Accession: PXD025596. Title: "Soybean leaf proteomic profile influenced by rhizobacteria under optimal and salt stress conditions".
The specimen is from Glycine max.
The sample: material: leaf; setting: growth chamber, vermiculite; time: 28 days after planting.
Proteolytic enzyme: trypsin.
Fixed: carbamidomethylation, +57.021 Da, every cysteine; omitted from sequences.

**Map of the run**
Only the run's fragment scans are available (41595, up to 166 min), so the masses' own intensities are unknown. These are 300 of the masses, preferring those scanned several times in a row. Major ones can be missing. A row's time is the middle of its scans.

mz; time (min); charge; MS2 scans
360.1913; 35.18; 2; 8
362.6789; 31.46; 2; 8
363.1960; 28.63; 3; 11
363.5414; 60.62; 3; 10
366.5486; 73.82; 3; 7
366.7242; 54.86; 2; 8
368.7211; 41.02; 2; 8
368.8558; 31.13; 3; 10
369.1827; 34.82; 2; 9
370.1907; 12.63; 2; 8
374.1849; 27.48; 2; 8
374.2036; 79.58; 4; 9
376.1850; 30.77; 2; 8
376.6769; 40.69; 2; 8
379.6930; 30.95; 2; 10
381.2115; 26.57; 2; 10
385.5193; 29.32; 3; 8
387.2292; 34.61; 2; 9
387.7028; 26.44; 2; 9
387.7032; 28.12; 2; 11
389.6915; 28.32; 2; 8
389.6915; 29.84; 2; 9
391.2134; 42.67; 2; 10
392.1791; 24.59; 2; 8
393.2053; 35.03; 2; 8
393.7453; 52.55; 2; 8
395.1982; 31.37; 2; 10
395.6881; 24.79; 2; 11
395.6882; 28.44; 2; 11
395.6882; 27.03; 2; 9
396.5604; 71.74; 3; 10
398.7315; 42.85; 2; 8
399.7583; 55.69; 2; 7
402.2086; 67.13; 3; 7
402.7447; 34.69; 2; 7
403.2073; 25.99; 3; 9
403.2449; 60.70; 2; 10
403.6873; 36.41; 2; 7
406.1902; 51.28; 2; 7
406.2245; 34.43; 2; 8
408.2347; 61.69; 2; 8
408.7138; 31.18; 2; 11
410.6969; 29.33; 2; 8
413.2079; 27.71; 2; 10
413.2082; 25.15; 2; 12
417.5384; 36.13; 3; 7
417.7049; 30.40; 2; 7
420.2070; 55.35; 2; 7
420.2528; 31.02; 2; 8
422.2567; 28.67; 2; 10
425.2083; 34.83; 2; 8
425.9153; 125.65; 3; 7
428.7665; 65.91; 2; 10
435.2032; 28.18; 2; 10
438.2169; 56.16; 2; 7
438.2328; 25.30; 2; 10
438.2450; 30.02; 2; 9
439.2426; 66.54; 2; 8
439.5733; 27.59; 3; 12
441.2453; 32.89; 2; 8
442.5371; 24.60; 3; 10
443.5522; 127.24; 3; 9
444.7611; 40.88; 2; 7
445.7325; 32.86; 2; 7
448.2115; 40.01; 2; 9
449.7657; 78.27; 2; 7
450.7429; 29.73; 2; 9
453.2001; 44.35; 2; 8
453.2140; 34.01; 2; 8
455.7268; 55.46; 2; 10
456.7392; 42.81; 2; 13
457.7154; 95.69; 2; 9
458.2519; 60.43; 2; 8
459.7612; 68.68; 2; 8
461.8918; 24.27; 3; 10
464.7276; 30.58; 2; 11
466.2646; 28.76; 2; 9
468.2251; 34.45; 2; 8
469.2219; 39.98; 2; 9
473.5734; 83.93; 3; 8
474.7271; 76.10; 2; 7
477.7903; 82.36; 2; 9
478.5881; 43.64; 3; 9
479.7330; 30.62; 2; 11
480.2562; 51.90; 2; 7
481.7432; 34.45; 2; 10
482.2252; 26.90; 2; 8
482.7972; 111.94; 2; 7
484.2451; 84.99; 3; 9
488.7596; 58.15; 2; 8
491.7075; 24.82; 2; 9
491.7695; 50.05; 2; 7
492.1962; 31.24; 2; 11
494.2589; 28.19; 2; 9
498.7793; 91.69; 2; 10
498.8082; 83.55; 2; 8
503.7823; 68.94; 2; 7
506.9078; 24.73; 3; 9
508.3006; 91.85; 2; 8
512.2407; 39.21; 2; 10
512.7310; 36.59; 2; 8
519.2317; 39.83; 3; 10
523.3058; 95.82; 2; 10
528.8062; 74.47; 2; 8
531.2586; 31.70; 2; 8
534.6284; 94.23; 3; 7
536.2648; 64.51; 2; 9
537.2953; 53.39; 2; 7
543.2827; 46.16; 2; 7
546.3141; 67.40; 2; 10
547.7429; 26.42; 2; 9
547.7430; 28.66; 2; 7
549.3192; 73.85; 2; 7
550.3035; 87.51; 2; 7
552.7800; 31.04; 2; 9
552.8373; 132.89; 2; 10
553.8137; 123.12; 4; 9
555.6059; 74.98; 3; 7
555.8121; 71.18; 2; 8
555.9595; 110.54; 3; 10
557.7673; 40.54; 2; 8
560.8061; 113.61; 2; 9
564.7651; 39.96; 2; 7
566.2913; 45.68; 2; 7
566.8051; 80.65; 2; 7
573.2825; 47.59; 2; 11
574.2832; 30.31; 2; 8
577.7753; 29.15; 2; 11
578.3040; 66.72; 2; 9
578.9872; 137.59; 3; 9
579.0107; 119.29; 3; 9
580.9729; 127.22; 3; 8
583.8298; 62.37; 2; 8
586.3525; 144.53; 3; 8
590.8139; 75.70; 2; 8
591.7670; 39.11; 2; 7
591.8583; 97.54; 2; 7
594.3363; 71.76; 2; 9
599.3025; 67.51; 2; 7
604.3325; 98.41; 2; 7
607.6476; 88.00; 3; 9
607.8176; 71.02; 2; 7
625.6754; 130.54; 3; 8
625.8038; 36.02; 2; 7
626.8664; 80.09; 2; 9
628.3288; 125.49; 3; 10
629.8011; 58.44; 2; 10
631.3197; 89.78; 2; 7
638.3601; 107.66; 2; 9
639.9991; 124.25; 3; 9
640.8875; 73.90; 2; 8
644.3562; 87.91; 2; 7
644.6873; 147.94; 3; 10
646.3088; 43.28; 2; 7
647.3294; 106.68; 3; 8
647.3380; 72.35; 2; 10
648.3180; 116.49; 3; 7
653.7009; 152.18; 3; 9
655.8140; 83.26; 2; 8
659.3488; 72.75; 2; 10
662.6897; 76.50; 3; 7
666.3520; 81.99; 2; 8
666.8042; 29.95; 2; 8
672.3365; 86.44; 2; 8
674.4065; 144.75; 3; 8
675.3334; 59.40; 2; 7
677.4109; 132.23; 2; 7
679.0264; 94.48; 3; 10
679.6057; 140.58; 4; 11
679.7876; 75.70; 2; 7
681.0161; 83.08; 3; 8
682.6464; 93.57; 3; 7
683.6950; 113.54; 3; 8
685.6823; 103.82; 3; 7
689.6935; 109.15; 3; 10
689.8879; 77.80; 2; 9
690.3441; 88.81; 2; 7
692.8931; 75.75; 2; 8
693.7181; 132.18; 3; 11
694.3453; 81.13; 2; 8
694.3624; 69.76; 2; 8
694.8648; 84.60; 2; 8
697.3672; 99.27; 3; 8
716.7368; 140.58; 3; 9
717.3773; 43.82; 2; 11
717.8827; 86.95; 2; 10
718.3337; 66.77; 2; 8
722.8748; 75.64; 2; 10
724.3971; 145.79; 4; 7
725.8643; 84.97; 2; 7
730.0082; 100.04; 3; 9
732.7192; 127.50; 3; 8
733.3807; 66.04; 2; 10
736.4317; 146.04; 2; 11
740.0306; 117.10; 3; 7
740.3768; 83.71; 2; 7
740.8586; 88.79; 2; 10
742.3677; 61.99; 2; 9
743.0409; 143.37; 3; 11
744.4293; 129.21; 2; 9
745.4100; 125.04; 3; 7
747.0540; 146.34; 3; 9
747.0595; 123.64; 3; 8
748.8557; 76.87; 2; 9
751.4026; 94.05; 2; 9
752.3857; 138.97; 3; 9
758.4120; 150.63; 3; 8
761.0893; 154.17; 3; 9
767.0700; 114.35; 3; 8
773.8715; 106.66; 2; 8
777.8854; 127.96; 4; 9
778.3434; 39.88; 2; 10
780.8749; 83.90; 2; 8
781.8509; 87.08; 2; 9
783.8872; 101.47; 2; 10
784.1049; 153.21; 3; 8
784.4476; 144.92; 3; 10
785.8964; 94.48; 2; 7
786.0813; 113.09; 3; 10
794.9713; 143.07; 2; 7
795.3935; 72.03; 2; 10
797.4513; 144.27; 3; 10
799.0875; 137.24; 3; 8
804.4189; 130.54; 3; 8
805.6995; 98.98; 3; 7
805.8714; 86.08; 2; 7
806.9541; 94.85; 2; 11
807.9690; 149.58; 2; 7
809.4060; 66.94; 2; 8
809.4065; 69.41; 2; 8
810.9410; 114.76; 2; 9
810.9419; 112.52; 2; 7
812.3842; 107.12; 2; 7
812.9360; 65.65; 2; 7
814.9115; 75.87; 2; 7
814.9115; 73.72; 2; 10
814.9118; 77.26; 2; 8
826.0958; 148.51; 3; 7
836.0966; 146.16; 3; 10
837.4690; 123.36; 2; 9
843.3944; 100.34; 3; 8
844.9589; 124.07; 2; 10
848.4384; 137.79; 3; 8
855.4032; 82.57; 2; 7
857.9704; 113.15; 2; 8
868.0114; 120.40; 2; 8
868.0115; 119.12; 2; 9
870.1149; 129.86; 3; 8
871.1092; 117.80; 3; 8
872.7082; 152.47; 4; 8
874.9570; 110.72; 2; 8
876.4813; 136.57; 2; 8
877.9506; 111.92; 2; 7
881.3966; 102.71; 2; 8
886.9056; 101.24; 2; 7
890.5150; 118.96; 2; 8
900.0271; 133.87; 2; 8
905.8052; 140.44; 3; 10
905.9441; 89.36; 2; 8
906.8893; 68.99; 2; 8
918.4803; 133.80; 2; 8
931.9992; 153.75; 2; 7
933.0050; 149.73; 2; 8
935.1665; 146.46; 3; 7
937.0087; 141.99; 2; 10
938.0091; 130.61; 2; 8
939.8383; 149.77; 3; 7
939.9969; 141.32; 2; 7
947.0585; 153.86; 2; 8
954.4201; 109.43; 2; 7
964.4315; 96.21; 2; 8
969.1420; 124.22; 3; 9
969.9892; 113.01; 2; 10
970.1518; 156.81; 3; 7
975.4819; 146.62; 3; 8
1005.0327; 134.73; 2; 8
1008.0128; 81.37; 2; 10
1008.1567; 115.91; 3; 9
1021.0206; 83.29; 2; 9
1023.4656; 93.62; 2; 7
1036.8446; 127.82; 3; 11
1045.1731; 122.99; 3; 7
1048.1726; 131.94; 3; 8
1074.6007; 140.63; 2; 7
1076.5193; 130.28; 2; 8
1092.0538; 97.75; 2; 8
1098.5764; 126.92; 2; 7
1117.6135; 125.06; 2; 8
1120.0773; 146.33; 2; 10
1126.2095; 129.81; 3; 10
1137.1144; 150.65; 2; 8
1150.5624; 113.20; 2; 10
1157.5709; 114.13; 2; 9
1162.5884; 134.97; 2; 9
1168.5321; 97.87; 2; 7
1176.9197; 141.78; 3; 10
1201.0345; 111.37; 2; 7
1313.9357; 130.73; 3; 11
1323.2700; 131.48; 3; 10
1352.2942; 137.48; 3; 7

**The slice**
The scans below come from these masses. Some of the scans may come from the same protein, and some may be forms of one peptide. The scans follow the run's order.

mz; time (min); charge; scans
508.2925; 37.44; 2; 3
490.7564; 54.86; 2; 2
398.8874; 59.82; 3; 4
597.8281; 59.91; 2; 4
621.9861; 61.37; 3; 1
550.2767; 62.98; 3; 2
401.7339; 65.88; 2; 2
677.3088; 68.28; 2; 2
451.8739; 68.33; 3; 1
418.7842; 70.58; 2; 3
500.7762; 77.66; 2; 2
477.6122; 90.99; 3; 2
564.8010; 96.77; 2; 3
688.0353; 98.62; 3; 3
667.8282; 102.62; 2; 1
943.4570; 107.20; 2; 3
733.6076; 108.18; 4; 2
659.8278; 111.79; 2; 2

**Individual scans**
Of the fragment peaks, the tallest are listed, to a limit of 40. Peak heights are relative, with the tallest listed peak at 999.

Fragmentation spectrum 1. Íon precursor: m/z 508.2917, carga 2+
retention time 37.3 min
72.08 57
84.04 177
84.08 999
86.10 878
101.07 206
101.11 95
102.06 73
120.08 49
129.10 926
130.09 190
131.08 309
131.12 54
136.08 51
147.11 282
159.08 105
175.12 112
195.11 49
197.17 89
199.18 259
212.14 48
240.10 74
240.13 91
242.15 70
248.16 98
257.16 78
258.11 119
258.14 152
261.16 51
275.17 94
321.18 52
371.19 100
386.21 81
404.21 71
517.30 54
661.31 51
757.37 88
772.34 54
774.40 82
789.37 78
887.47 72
Explained peaks: 147.11 y1+ +K, 275.17 y2+ +Q, 404.21 y3+ +E, 517.30 y4+ +I, 774.40 y6+ +QE, 129.10 y1-H2O+, 130.09 y1-NH3+, 257.16 y2-H2O+, 258.14 y2-NH3+, 757.37 y6-NH3+, 101.11 a1+, 371.19 LQE internal, 84.04 immonium E-H2O, 84.08 immonium K-NH3, 86.10 immonium L/I, 101.07 immonium Q, 102.06 immonium E
Peptide candidates:
- KLQEIEQK, probability 99%
From: Lipoxygenase (LOC100803358, B3TDK9)

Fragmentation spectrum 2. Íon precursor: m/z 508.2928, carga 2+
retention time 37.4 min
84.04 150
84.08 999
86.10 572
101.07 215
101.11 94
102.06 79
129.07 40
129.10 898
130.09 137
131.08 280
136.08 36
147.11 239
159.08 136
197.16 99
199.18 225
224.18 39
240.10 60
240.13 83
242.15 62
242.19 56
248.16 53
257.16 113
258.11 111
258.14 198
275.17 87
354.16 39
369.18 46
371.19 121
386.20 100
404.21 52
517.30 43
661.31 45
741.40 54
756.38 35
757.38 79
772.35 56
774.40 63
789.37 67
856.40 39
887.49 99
The same precursor as scan 1 and at about the same time. Recurring here: scan 1's y1+, y2+, y3+, y4+ and y6+.
Explained peaks: 147.11 y1+ +K, 275.17 y2+ +Q, 404.21 y3+ +E, 517.30 y4+ +I, 774.40 y6+ +QE, 887.49 y7+ +L, 242.19 b2+ +KL, 741.40 b6+, 129.10 y1-H2O+, 130.09 y1-NH3+, 257.16 y2-H2O+, 258.14 y2-NH3+, 386.20 y3-H2O+, 756.38 y6-H2O+, 757.38 y6-NH3+, 224.18 b2-H2O+, 101.11 a1+, 371.19 LQE internal, 84.04 immonium E-H2O, 84.08 immonium K-NH3, 86.10 immonium L/I, 101.07 immonium Q, 102.06 immonium E
Peptide candidates:
- KLQEIEQK, probability 99%
From: Lipoxygenase (LOC100803358, B3TDK9)

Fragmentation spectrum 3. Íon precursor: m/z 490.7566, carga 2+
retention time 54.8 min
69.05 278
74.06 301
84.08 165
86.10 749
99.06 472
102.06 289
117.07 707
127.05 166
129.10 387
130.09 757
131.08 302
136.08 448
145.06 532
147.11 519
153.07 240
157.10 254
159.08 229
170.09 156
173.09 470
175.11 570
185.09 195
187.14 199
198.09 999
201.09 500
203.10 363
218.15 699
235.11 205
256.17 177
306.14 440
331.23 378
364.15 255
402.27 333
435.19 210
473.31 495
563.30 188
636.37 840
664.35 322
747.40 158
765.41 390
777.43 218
Explained peaks: 147.11 y1+ +K, 218.15 y2+ +A, 331.23 y3+ +L, 402.27 y4+ +A, 473.31 y5+ +A, 636.37 y6+ +Y, 765.41 y7+ +E, 145.06 b2+ +GS, 129.10 y1-H2O+, 130.09 y1-NH3+, 747.40 y7-H2O+, 127.05 b2-H2O+, 198.09 b3-H2O+, 117.07 a2+, 131.08 SA-CO internal, 159.08 SA internal, 173.09 AE-CO internal, 201.09 AE internal, 235.11 YA internal, 256.17 AAL internal, 306.14 YAA internal, 364.15 AEY internal, 435.19 AEYA internal, 84.08 immonium K-NH3, 86.10 immonium L/I, 102.06 immonium E, 136.08 immonium Y
Peptide candidates:
- GSAEYAALAK, probability 99%
From: Lipoxygenase (LOC100803358, B3TDK9)

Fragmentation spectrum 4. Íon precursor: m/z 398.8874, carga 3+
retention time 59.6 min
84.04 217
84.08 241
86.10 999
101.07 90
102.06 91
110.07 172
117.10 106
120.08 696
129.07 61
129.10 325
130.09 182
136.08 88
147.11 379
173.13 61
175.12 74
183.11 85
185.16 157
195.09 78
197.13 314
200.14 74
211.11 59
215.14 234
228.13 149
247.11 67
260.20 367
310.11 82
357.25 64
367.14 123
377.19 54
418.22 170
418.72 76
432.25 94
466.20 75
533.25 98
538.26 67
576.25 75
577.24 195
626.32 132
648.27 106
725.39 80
Explained peaks: 147.11 y1+ +K, 260.20 y2+ +L, 432.25 y4+ +GD, 626.32 y6+ +GH, 725.39 y7+ +V, 129.10 y1-H2O+, 130.09 y1-NH3+, 418.22 y8-H2O++, 418.72 y8-NH3++, 102.06 a1+, 215.14 a2+, 195.09 GH internal, 200.14 VQ-CO internal, 228.13 VQ internal, 310.11 HGD internal, 367.14 GHGD internal, 84.04 immonium E-H2O, 84.08 immonium K-NH3, 86.10 immonium L/I, 101.07 immonium Q, 110.07 immonium H
Peptide candidates:
- ELVQVGHGDLK, probability 99%
From: Lipoxygenase (LOC100803358, B3TDK9)

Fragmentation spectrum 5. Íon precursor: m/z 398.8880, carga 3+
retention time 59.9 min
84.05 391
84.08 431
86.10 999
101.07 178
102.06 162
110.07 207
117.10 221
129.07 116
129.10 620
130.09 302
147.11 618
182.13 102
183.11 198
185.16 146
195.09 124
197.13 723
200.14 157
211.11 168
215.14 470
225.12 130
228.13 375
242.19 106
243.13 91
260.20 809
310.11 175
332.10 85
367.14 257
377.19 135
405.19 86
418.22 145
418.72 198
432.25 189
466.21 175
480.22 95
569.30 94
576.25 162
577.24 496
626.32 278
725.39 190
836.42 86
The same precursor as scan 4 and at about the same time. Shared peaks include that scan's y1+, y2+, y4+, y6+ and y7+.
Explained peaks: 147.11 y1+ +K, 260.20 y2+ +L, 432.25 y4+ +GD, 569.30 y5+ +H, 626.32 y6+ +G, 725.39 y7+ +V, 243.13 b2+ +EL, 129.10 y1-H2O+, 130.09 y1-NH3+, 242.19 y2-H2O+, 836.42 y8-NH3+, 418.22 y8-H2O++, 418.72 y8-NH3++, 225.12 b2-H2O+, 102.06 a1+, 215.14 a2+, 195.09 GH internal, 200.14 VQ-CO internal, 228.13 VQ internal, 310.11 HGD internal, 367.14 GHGD internal, 84.05 immonium E-H2O, 84.08 immonium K-NH3, 86.10 immonium L/I, 101.07 immonium Q, 110.07 immonium H
Peptide candidates:
- ELVQVGHGDLK, probability 99%
From: Lipoxygenase (LOC100803358, B3TDK9)

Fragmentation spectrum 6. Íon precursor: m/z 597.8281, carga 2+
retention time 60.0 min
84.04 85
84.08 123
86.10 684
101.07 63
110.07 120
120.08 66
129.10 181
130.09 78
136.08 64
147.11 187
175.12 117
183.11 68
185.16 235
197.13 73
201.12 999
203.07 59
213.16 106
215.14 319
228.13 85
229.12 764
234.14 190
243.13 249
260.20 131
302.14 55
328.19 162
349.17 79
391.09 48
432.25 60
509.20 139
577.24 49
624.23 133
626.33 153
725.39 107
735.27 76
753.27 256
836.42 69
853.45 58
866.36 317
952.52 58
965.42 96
Same neutral mass as scan 5, in a different charge state and at about the same time. Recurring here: scan 5's b2+, y1+, y2+, y4+, y6+ and y7+.
Explained peaks: 147.11 y1+ +K, 260.20 y2+ +L, 432.25 y4+ +GD, 626.33 y6+ +GH, 725.39 y7+ +V, 853.45 y8+ +Q, 952.52 y9+ +V, 243.13 b2+ +EL, 129.10 y1-H2O+, 130.09 y1-NH3+, 836.42 y8-NH3+, 215.14 a2+, 84.04 immonium E-H2O, 84.08 immonium K-NH3, 86.10 immonium L/I, 101.07 immonium Q, 110.07 immonium H
Peptide candidates:
- ELVQVGHGDLK, probability 99%
From: Lipoxygenase (LOC100803358, B3TDK9)
Probable second peptide in the scan: DLVIEDCDSK, charge 2, m/z 597.27; its peaks: 229.12 b2+, 234.14 y2+, 328.19 b3+, 349.17 y3+, 509.20 y4+, 624.23 y5+, 753.27 y6+, 866.36 y7+, 965.42 y8+

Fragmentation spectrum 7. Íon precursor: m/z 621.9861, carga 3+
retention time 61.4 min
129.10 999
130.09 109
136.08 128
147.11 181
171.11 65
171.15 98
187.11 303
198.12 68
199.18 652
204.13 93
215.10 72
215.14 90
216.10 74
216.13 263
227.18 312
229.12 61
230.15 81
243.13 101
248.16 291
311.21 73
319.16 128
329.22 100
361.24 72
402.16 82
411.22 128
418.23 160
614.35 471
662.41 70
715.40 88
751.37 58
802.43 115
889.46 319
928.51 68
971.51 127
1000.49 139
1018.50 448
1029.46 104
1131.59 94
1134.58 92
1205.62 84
Explained peaks: 147.11 y1+ +K, 248.16 y2+ +T, 361.24 y3+ +I, 662.41 y6+ +TSI, 971.51 y9+ +GDH, 1134.58 y10+ +Y, 1205.62 y11+ +A, 216.13 b2+ +SK, 329.22 b3+ +L, 129.10 y1-H2O+, 130.09 y1-NH3+, 230.15 y2-H2O+, 198.12 b2-H2O+, 311.21 b3-H2O+, 402.16 DSQA internal, 136.08 immonium Y
Peptide candidates:
- SKLDSQAYGDHTSIITK, probability 99%
From: Lipoxygenase (LOC100803358, B3TDK9)

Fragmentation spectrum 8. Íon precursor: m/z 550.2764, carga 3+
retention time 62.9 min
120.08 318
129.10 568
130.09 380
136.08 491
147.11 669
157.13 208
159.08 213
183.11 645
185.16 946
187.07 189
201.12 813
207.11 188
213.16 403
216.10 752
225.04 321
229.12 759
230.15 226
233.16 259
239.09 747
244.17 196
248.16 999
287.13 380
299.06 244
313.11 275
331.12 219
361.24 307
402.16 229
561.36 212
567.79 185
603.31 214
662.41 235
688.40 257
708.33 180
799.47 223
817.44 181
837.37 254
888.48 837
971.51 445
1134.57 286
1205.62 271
Compared with scan 7, this peptide measures about 215.13 Da lighter. Recurring here: scan 7's y1+, y2+, y3+, y6+, y9+, y10+ and y11+.
Explained peaks: 147.11 y1+ +K, 248.16 y2+ +T, 361.24 y3+ +I, 561.36 y5+ +SI, 662.41 y6+ +T, 799.47 y7+ +H, 971.51 y9+ +GD, 1134.57 y10+ +Y, 567.79 y10++, 1205.62 y11+ +A, 603.31 y11++, 229.12 b2+ +LD, 129.10 y1-H2O+, 130.09 y1-NH3+, 230.15 y2-H2O+, 201.12 a2+, 216.10 SQ internal, 287.13 SQA internal, 313.11 DSQ-H2O internal, 331.12 DSQ internal, 402.16 DSQA internal, 136.08 immonium Y
Peptide candidates:
- LDSQAYGDHTSIITK, probability 99%
From: Lipoxygenase (LOC100803358, B3TDK9)

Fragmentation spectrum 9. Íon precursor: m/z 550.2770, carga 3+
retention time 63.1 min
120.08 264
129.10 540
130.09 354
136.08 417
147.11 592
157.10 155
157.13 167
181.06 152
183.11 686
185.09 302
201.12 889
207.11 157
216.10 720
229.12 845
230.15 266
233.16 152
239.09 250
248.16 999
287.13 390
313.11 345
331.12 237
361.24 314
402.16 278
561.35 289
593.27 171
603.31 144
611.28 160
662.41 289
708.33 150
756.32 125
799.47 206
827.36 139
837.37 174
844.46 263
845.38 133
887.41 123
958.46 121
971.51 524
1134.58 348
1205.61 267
Same precursor as scan 8 and at about the same time. Recurring here: scan 8's y2+, y3+, y6+, y7+, y9+, y10+, y11+ and y11++.
Explained peaks: 147.11 y1+ +K, 248.16 y2+ +T, 361.24 y3+ +I, 662.41 y6+ +TSI, 799.47 y7+ +H, 971.51 y9+ +GD, 1134.58 y10+ +Y, 1205.61 y11+ +A, 603.31 y11++, 229.12 b2+ +LD, 129.10 y1-H2O+, 130.09 y1-NH3+, 230.15 y2-H2O+, 201.12 a2+, 216.10 SQ internal, 287.13 SQA internal, 313.11 DSQ-H2O internal, 331.12 DSQ internal, 402.16 DSQA internal, 136.08 immonium Y
Peptide candidates:
- LDSQAYGDHTSIITK, probability 99%
From: Lipoxygenase (LOC100803358, B3TDK9)

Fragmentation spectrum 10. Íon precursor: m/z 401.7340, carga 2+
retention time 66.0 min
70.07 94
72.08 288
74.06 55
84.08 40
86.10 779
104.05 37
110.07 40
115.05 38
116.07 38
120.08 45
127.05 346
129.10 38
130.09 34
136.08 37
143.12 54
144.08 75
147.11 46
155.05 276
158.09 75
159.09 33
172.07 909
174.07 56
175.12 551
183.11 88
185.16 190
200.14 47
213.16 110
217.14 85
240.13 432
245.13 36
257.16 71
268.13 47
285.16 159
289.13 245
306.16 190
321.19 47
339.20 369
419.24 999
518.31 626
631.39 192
Explained peaks: 175.12 y1+ +R, 306.16 y2+ +M, 419.24 y3+ +I, 518.31 y4+ +V, 631.39 y5+ +L, 172.07 b2+ +GN, 285.16 b3+ +L, 158.09 y1-NH3+, 289.13 y2-NH3+, 155.05 b2-NH3+, 268.13 b3-NH3+, 144.08 a2+, 257.16 a3+, 185.16 LV-CO internal, 213.16 LV internal, 217.14 IM-CO internal, 245.13 IM internal, 72.08 immonium V, 86.10 immonium L/I, 104.05 immonium M
Peptide candidates:
- GNLVIMR, probability 98%
From: Lipoxygenase (LOC100803358, B3TDK9)

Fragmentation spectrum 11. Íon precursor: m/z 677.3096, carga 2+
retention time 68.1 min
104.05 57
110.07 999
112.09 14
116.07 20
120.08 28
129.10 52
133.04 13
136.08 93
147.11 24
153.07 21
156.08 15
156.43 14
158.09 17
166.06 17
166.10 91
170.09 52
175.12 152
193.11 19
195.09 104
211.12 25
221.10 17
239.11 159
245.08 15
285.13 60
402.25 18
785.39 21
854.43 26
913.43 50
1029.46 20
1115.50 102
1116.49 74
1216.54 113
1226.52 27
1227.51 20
Explained peaks: 175.12 y1+ +R, 913.43 y7+, 1115.50 y9+ +SD, 1216.54 y10+ +T, 239.11 b2+ +HT, 158.09 y1-NH3+, 221.10 b2-H2O+, 211.12 a2+, 245.08 DE internal, 110.07 immonium H, 112.09 immonium R-NH3, 120.08 immonium F, 136.08 immonium Y
Peptide candidates:
- HTSDEFYLGER, probability 90%
From: Lipoxygenase (LOC100803358, B3TDK9)

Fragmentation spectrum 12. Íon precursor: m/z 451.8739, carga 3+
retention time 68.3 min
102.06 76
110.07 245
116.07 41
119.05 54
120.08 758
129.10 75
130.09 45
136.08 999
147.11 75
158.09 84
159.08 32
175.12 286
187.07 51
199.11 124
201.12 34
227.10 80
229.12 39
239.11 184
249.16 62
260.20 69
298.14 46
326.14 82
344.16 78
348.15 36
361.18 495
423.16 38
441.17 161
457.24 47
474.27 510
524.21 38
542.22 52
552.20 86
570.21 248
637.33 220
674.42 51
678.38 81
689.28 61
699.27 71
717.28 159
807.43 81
Explained peaks: 175.12 y1+ +R, 361.18 y3+ +GE, 474.27 y4+ +L, 637.33 y5+ +Y, 239.11 b2+ +HT, 326.14 b3+ +S, 441.17 b4+ +D, 570.21 b5+ +E, 717.28 b6+ +F, 158.09 y1-NH3+, 344.16 y3-NH3+, 457.24 y4-NH3+, 423.16 b4-H2O+, 552.20 b5-H2O+, 699.27 b6-H2O+, 542.22 a5+, 159.08 GE-CO internal, 187.07 GE internal, 102.06 immonium E, 110.07 immonium H, 120.08 immonium F, 136.08 immonium Y
Peptide candidates:
- HTSDEFYLGER, probability 99%
From: Lipoxygenase (LOC100803358, B3TDK9)

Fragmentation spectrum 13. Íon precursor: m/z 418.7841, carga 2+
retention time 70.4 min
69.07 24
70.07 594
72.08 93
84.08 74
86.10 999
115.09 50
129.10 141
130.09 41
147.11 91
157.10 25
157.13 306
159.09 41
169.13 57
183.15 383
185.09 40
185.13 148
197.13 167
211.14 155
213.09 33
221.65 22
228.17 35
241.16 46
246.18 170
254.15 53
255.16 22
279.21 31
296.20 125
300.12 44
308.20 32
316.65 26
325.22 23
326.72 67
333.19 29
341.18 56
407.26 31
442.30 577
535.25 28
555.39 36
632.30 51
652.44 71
Explained peaks: 147.11 y1+ +K, 246.18 y2+ +V, 442.30 y4+ +PV, 221.65 y4++, 555.39 y5+ +I, 652.44 y6+ +P, 326.72 y6++, 185.13 b2+ +IA, 129.10 y1-H2O+, 130.09 y1-NH3+, 228.17 y2-H2O+, 157.13 a2+, 169.13 PV-CO internal, 183.15 PI-CO internal, 197.13 PV internal, 211.14 PI internal, 296.20 PVV internal, 308.20 PIP internal, 407.26 PIPV internal, 70.07 immonium P, 72.08 immonium V, 84.08 immonium K-NH3, 86.10 immonium L/I
Peptide candidates:
- IAPIPVVK, probability 98%
From: Lipoxygenase (LOC100803358, B3TDK9)

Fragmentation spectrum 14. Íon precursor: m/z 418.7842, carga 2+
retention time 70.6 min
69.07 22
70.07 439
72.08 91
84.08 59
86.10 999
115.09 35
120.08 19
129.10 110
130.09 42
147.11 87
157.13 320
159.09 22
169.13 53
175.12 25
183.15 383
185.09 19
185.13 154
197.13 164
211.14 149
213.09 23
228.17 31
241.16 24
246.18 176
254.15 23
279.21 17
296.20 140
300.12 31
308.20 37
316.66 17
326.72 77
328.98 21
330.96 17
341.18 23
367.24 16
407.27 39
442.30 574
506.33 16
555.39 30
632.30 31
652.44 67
The same precursor as scan 13 and at about the same time. Recurring here: that scan's b2+, y1+, y2+, y4+, y5+, y6+ and y6++.
Explained peaks: 147.11 y1+ +K, 246.18 y2+ +V, 442.30 y4+ +PV, 555.39 y5+ +I, 652.44 y6+ +P, 326.72 y6++, 185.13 b2+ +IA, 129.10 y1-H2O+, 130.09 y1-NH3+, 228.17 y2-H2O+, 157.13 a2+, 169.13 PV-CO internal, 183.15 PI-CO internal, 197.13 PV internal, 211.14 PI internal, 296.20 PVV internal, 308.20 PIP internal, 407.27 PIPV internal, 506.33 PIPVV internal, 70.07 immonium P, 72.08 immonium V, 84.08 immonium K-NH3, 86.10 immonium L/I
Peptide candidates:
- IAPIPVVK, probability 99%
From: Lipoxygenase (LOC100803358, B3TDK9)

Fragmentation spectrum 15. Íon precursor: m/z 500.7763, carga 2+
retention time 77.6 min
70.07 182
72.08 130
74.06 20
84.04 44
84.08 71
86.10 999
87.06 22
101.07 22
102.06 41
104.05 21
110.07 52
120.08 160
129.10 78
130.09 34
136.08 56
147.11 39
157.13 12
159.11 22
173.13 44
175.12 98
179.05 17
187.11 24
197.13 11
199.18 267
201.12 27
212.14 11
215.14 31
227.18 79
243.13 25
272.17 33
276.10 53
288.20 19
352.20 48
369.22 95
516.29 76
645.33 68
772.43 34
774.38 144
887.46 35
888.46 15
Explained peaks: 175.12 y1+ +R, 272.17 y2+ +P, 369.22 y3+ +P, 516.29 y4+ +F, 645.33 y5+ +E, 774.38 y6+ +E, 887.46 y7+ +L, 227.18 b2+ +IL, 352.20 y3-NH3+, 199.18 a2+, 215.14 LE-CO internal, 243.13 LE internal, 70.07 immonium P, 84.04 immonium E-H2O, 86.10 immonium L/I, 102.06 immonium E, 120.08 immonium F
Peptide candidates:
- ILEEFPPR, probability 99%
From: Lipoxygenase (LOC100803358, B3TDK9)

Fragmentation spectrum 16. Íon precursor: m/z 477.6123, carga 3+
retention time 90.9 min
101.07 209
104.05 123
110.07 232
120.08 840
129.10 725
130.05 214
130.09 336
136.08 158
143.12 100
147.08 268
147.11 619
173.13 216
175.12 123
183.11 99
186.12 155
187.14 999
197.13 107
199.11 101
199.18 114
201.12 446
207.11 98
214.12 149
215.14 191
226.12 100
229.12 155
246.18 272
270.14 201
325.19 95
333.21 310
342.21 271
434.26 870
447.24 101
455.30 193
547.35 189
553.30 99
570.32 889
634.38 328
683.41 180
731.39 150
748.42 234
Explained peaks: 147.11 y1+ +K, 246.18 y2+ +V, 333.21 y3+ +S, 434.26 y4+ +T, 547.35 y5+ +I, 634.38 y6+ +S, 748.42 y7+ +N, 342.21 b3+ +KNV, 455.30 b4+ +L, 570.32 b5+ +D, 683.41 b6+ +I, 129.10 y1-H2O+, 130.09 y1-NH3+, 731.39 y7-NH3+, 226.12 b2-NH3+, 325.19 b3-NH3+, 553.30 b5-NH3+, 173.13 SI-CO internal, 183.11 SI-H2O internal, 186.12 NV-CO internal, 187.14 IT-CO internal, 197.13 IT-H2O internal, 201.12 SI internal, 214.12 NV internal, 215.14 IT internal, 229.12 LD internal
Peptide candidates:
- KNVLDINSITSVK, probability 99%
From: Lipoxygenase (LOC100803358, B3TDK9)

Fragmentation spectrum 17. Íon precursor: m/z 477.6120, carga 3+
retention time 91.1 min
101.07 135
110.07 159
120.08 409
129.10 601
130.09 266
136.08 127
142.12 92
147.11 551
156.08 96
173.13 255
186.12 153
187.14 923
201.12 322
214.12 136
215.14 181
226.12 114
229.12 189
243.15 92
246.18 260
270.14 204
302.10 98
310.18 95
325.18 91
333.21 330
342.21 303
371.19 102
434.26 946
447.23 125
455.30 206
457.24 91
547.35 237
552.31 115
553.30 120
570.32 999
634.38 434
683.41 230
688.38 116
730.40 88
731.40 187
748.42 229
Same precursor as scan 16 and at about the same time. Shared peaks include that scan's b6+, y1+, y2+, y3+, y4+, y5+, y6+ and y7+.
Explained peaks: 147.11 y1+ +K, 246.18 y2+ +V, 333.21 y3+ +S, 434.26 y4+ +T, 547.35 y5+ +I, 634.38 y6+ +S, 748.42 y7+ +N, 243.15 b2+ +KN, 342.21 b3+ +V, 455.30 b4+ +L, 570.32 b5+ +D, 683.41 b6+ +I, 129.10 y1-H2O+, 130.09 y1-NH3+, 730.40 y7-H2O+, 731.40 y7-NH3+, 226.12 b2-NH3+, 325.18 b3-NH3+, 552.31 b5-H2O+, 553.30 b5-NH3+, 173.13 SI-CO internal, 186.12 NV-CO internal, 187.14 IT-CO internal, 201.12 SI internal, 214.12 NV internal, 215.14 IT internal, 229.12 LD internal
Peptide candidates:
- KNVLDINSITSVK, probability 99%
From: Lipoxygenase (LOC100803358, B3TDK9)

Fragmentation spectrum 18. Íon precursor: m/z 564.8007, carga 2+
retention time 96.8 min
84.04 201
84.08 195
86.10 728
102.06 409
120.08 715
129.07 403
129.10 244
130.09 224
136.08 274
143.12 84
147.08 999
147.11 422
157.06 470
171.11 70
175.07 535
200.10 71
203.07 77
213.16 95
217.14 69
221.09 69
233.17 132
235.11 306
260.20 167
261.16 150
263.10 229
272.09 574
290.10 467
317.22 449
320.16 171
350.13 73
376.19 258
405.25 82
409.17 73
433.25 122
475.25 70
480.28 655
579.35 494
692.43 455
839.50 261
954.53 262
Explained peaks: 147.11 y1+ +K, 260.20 y2+ +I, 317.22 y3+ +G, 480.28 y4+ +Y, 579.35 y5+ +V, 692.43 y6+ +L, 839.50 y7+ +F, 954.53 y8+ +D, 175.07 b2+ +SS, 290.10 b3+ +D, 129.10 y1-H2O+, 130.09 y1-NH3+, 157.06 b2-H2O+, 272.09 b3-H2O+, 147.08 a2+, 143.12 GI-CO internal, 171.11 GI internal, 203.07 SD internal, 213.16 LV internal, 221.09 YG internal, 233.17 FL-CO internal, 235.11 DF-CO internal, 261.16 FL internal, 263.10 DF internal, 320.16 VYG internal, 350.13 SDF internal, 376.19 DFL internal, 433.25 LVYG internal, 475.25 DFLV internal, 84.08 immonium K-NH3, 86.10 immonium L/I, 120.08 immonium F, 136.08 immonium Y
Peptide candidates:
- SSDFLVYGIK, probability 99%
From: Lipoxygenase (LOC100803358, B3TDK9)

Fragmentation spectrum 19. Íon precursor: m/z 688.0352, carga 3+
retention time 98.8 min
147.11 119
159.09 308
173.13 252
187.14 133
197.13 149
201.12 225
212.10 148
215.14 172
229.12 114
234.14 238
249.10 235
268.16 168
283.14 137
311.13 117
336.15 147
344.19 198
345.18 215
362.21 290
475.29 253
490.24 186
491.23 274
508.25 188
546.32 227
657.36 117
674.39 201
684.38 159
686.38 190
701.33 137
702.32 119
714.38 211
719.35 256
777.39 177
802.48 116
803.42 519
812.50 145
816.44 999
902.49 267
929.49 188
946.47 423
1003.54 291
Explained peaks: 147.11 y1+ +K, 234.14 y2+ +S, 362.21 y3+ +Q, 475.29 y4+ +I, 546.32 y5+ +A, 674.39 y6+ +Q, 803.42 y7+ +E, 902.49 y8+ +V, 1003.54 y9+ +T, 508.25 b4+, 719.35 b6+ +PN, 946.47 b9+ +LGG, 344.19 y3-H2O+, 345.18 y3-NH3+, 657.36 y6-NH3+, 249.10 b2-NH3+, 490.24 b4-H2O+, 491.23 b4-NH3+, 701.33 b6-H2O+, 702.32 b6-NH3+, 173.13 TV-CO internal, 187.14 LT-CO internal, 197.13 LT-H2O internal, 201.12 TV internal, 212.10 PN internal, 215.14 LT internal, 229.12 VE internal
Peptide candidates:
- QHLEPNLGGLTVEQAIQSK, probability 99%
From: Lipoxygenase (LOC100803358, B3TDK9)

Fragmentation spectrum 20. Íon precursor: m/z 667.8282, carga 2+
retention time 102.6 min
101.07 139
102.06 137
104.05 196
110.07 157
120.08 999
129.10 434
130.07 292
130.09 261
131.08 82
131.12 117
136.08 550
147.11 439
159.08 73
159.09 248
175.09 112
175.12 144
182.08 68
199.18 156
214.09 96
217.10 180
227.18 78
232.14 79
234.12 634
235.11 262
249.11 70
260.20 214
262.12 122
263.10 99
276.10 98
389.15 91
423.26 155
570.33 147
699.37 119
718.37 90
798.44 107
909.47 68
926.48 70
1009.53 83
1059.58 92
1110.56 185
Explained peaks: 147.11 y1+ +K, 260.20 y2+ +L, 423.26 y3+ +Y, 570.33 y4+ +F, 699.37 y5+ +E, 798.44 y6+ +V, 262.12 b2+ +NF, 129.10 y1-H2O+, 130.09 y1-NH3+, 909.47 y7-NH3+, 1009.53 y8-CH4SO+, 234.12 a2+, 276.10 M(ox)Q internal, 101.07 immonium Q, 102.06 immonium E, 104.05 immonium M, 120.08 immonium F, 136.08 immonium Y
Peptide candidates:
- NFM(ox)QVEFYLK, probability 98%
From: Lipoxygenase (LOC100803358, B3TDK9)

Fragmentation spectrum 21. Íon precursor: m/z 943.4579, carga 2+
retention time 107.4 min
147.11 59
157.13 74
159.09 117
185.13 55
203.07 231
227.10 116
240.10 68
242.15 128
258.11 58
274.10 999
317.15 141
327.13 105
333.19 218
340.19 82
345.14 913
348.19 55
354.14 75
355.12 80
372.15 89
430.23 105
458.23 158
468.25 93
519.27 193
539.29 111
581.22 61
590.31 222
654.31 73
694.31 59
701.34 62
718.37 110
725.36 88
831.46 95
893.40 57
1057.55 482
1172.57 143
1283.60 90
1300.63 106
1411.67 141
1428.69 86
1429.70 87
Explained peaks: 147.11 y1+ +K, 333.19 y2+ +W, 519.27 y3+ +W, 590.31 y4+ +A, 718.37 y5+ +Q, 831.46 y6+ +L, 1057.55 y8+ +PE, 1172.57 y9+ +D, 1300.63 y10+ +Q, 1428.69 y11+ +Q, 203.07 b2+ +SD, 274.10 b3+ +A, 345.14 b4+ +A, 458.23 b5+ +I, 701.34 y5-NH3+, 1283.60 y10-NH3+, 1411.67 y11-NH3+, 327.13 b4-H2O+, 317.15 a4+, 430.23 a5+, 157.13 AI-CO internal, 185.13 AI internal, 227.10 PE internal, 242.15 IQ internal, 340.19 PEL internal, 372.15 QQD internal, 539.29 PELQA internal, 725.36 PELQAW internal, 159.09 immonium W, 1429.70 y11+ 13C
Peptide candidates:
- SDAAIQQDPELQAWWK, probability 99%
From: Lipoxygenase (LOC100803358, B3TDK9)

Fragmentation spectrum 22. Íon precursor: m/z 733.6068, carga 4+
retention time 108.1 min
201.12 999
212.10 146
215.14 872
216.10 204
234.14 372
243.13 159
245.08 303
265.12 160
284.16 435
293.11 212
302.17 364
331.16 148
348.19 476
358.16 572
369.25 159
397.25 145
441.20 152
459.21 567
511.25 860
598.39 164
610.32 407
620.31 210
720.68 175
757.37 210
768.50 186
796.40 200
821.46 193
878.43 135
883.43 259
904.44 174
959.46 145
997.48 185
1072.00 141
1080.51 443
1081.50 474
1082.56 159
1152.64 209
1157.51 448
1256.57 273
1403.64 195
Explained peaks: 234.14 y2+ +SK, 348.19 y3+ +N, 511.25 y4+ +Y, 610.32 y5+ +V, 796.40 y6+ +W, 883.43 y7+ +S, 997.48 y8+ +N, 1157.51 y9+ +C, 1256.57 y10+ +V, 1403.64 y11+ +F, 1080.51 y18++, 720.68 y18+++, 201.12 b2+ +SL, 302.17 b3+ +T, 331.16 y3-NH3+, 1072.00 y18-NH3++, 284.16 b3-H2O+, 397.25 b4-H2O+, 959.46 b17-NH3++, 212.10 PN internal, 215.14 LT internal, 243.13 LE internal, 245.08 ED internal, 358.16 LED internal, 459.21 TLED internal, 620.31 PNHGTI internal
Peptide candidates:
- SLTLEDIPNHGTIHFVCNSWVYNSK, probability 99%
From: Lipoxygenase (LOC100803358, B3TDK9)

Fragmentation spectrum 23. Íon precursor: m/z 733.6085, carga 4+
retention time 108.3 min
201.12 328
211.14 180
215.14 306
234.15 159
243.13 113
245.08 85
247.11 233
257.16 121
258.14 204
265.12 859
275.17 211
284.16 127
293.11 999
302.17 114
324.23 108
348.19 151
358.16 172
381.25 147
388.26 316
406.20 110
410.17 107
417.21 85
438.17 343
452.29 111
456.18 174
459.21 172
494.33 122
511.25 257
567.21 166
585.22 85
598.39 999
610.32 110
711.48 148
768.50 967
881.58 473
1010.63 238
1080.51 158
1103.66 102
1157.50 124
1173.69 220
Same precursor as scan 22 and at about the same time. Shared peaks include that scan's b2+, b3+, y2+, y3+, y4+, y5+, y9+ and y18++.
Explained peaks: 234.15 y2+ +SK, 348.19 y3+ +N, 511.25 y4+ +Y, 610.32 y5+ +V, 1157.50 y9+, 1080.51 y18++, 201.12 b2+ +SL, 302.17 b3+ +T, 284.16 b3-H2O+
Peptide candidates:
- SLTLEDIPNHGTIHFVCNSWVYNSK, probability 90%
From: Lipoxygenase (LOC100803358, B3TDK9)
Probable second peptide in the scan: EYYELGLPIIQK, charge 2, m/z 733.40; its peaks: 275.17 y2+, 293.11 b2+, 388.26 y3+, 456.18 b3+, 585.22 b4+, 598.39 y5+, 711.48 y6+, 768.50 y7+, 881.58 y8+, 1010.63 y9+, 1173.69 y10+

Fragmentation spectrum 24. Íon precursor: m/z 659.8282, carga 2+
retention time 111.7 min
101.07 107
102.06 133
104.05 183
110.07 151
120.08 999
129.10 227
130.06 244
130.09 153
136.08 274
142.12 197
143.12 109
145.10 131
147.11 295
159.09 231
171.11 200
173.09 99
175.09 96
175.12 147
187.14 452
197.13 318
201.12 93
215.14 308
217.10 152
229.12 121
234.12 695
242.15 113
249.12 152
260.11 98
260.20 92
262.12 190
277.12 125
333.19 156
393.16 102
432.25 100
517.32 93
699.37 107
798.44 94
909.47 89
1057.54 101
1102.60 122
Relative to scan 20, this peptide measures about 16.00 Da lighter. The peaks in common include scan 20's b2+, y1+, y2+, y5+ and y6+.
Explained peaks: 147.11 y1+ +K, 260.20 y2+ +L, 699.37 y5+ +EFY, 798.44 y6+ +V, 1057.54 y8+ +MQ, 262.12 b2+ +NF, 393.16 b3+ +M, 129.10 y1-H2O+, 130.09 y1-NH3+, 909.47 y7-NH3+, 234.12 a2+, 201.12 VE-CO internal, 229.12 VE internal, 249.12 EF-CO internal, 260.11 MQ internal, 277.12 EF internal, 101.07 immonium Q, 102.06 immonium E, 104.05 immonium M, 120.08 immonium F, 136.08 immonium Y
Peptide candidates:
- NFMQVEFYLK, probability 99%
From: Lipoxygenase (LOC100803358, B3TDK9)

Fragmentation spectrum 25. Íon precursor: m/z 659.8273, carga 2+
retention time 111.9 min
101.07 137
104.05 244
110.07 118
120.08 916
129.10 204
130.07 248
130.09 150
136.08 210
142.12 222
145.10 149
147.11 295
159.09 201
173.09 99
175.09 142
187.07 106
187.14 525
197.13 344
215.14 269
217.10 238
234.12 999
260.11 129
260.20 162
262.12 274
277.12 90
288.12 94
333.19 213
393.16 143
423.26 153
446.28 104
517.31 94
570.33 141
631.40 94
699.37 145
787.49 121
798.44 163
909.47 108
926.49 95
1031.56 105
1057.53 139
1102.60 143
Same precursor as scan 24 and at about the same time. Recurring here: scan 24's b2+, b3+, y1+, y2+, y5+, y6+ and y8+.
Explained peaks: 147.11 y1+ +K, 260.20 y2+ +L, 423.26 y3+ +Y, 570.33 y4+ +F, 699.37 y5+ +E, 798.44 y6+ +V, 926.49 y7+ +Q, 1057.53 y8+ +M, 262.12 b2+ +NF, 393.16 b3+ +M, 129.10 y1-H2O+, 130.09 y1-NH3+, 909.47 y7-NH3+, 234.12 a2+, 260.11 MQ internal, 277.12 EF internal, 101.07 immonium Q, 104.05 immonium M, 120.08 immonium F, 136.08 immonium Y
Peptide candidates:
- NFMQVEFYLK, probability 99%
From: Lipoxygenase (LOC100803358, B3TDK9)

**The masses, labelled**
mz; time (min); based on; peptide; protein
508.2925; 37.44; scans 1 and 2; KLQEIEQK; Lipoxygenase (B3TDK9)
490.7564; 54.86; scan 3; GSAEYAALAK; Lipoxygenase (B3TDK9)
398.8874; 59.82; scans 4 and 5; ELVQVGHGDLK; Lipoxygenase (B3TDK9)
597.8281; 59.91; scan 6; ELVQVGHGDLK; Lipoxygenase (B3TDK9)
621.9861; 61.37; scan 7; SKLDSQAYGDHTSIITK; Lipoxygenase (B3TDK9)
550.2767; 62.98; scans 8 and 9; LDSQAYGDHTSIITK; Lipoxygenase (B3TDK9)
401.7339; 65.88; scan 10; GNLVIMR; Lipoxygenase (B3TDK9)
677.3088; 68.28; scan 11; HTSDEFYLGER; Lipoxygenase (B3TDK9)
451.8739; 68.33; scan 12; HTSDEFYLGER; Lipoxygenase (B3TDK9)
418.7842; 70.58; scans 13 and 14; IAPIPVVK; Lipoxygenase (B3TDK9)
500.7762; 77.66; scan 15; ILEEFPPR; Lipoxygenase (B3TDK9)
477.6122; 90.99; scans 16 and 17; KNVLDINSITSVK; Lipoxygenase (B3TDK9)
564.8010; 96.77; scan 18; SSDFLVYGIK; Lipoxygenase (B3TDK9)
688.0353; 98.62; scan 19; QHLEPNLGGLTVEQAIQSK; Lipoxygenase (B3TDK9)
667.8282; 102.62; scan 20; NFM(ox)QVEFYLK; Lipoxygenase (B3TDK9)
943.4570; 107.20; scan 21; SDAAIQQDPELQAWWK; Lipoxygenase (B3TDK9)
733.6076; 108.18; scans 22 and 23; SLTLEDIPNHGTIHFVCNSWVYNSK; Lipoxygenase (B3TDK9)
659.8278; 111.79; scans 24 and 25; NFMQVEFYLK; Lipoxygenase (B3TDK9)

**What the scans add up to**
- Scans 1, 2, 3, 4, 5, 6, 7, 8, 9, 10, 11, 12, 13, 14, 15, 16, 17, 18, 19, 20, 21, 22, 23, 24 and 25: 15 peptides of Lipoxygenase (LOC100803358, B3TDK9). These scans cover residues 15-34, 118-152, 267-276, 323-330, 377-420, 652-678, 736-745, 774-784 and 806-813 of its 856 residues.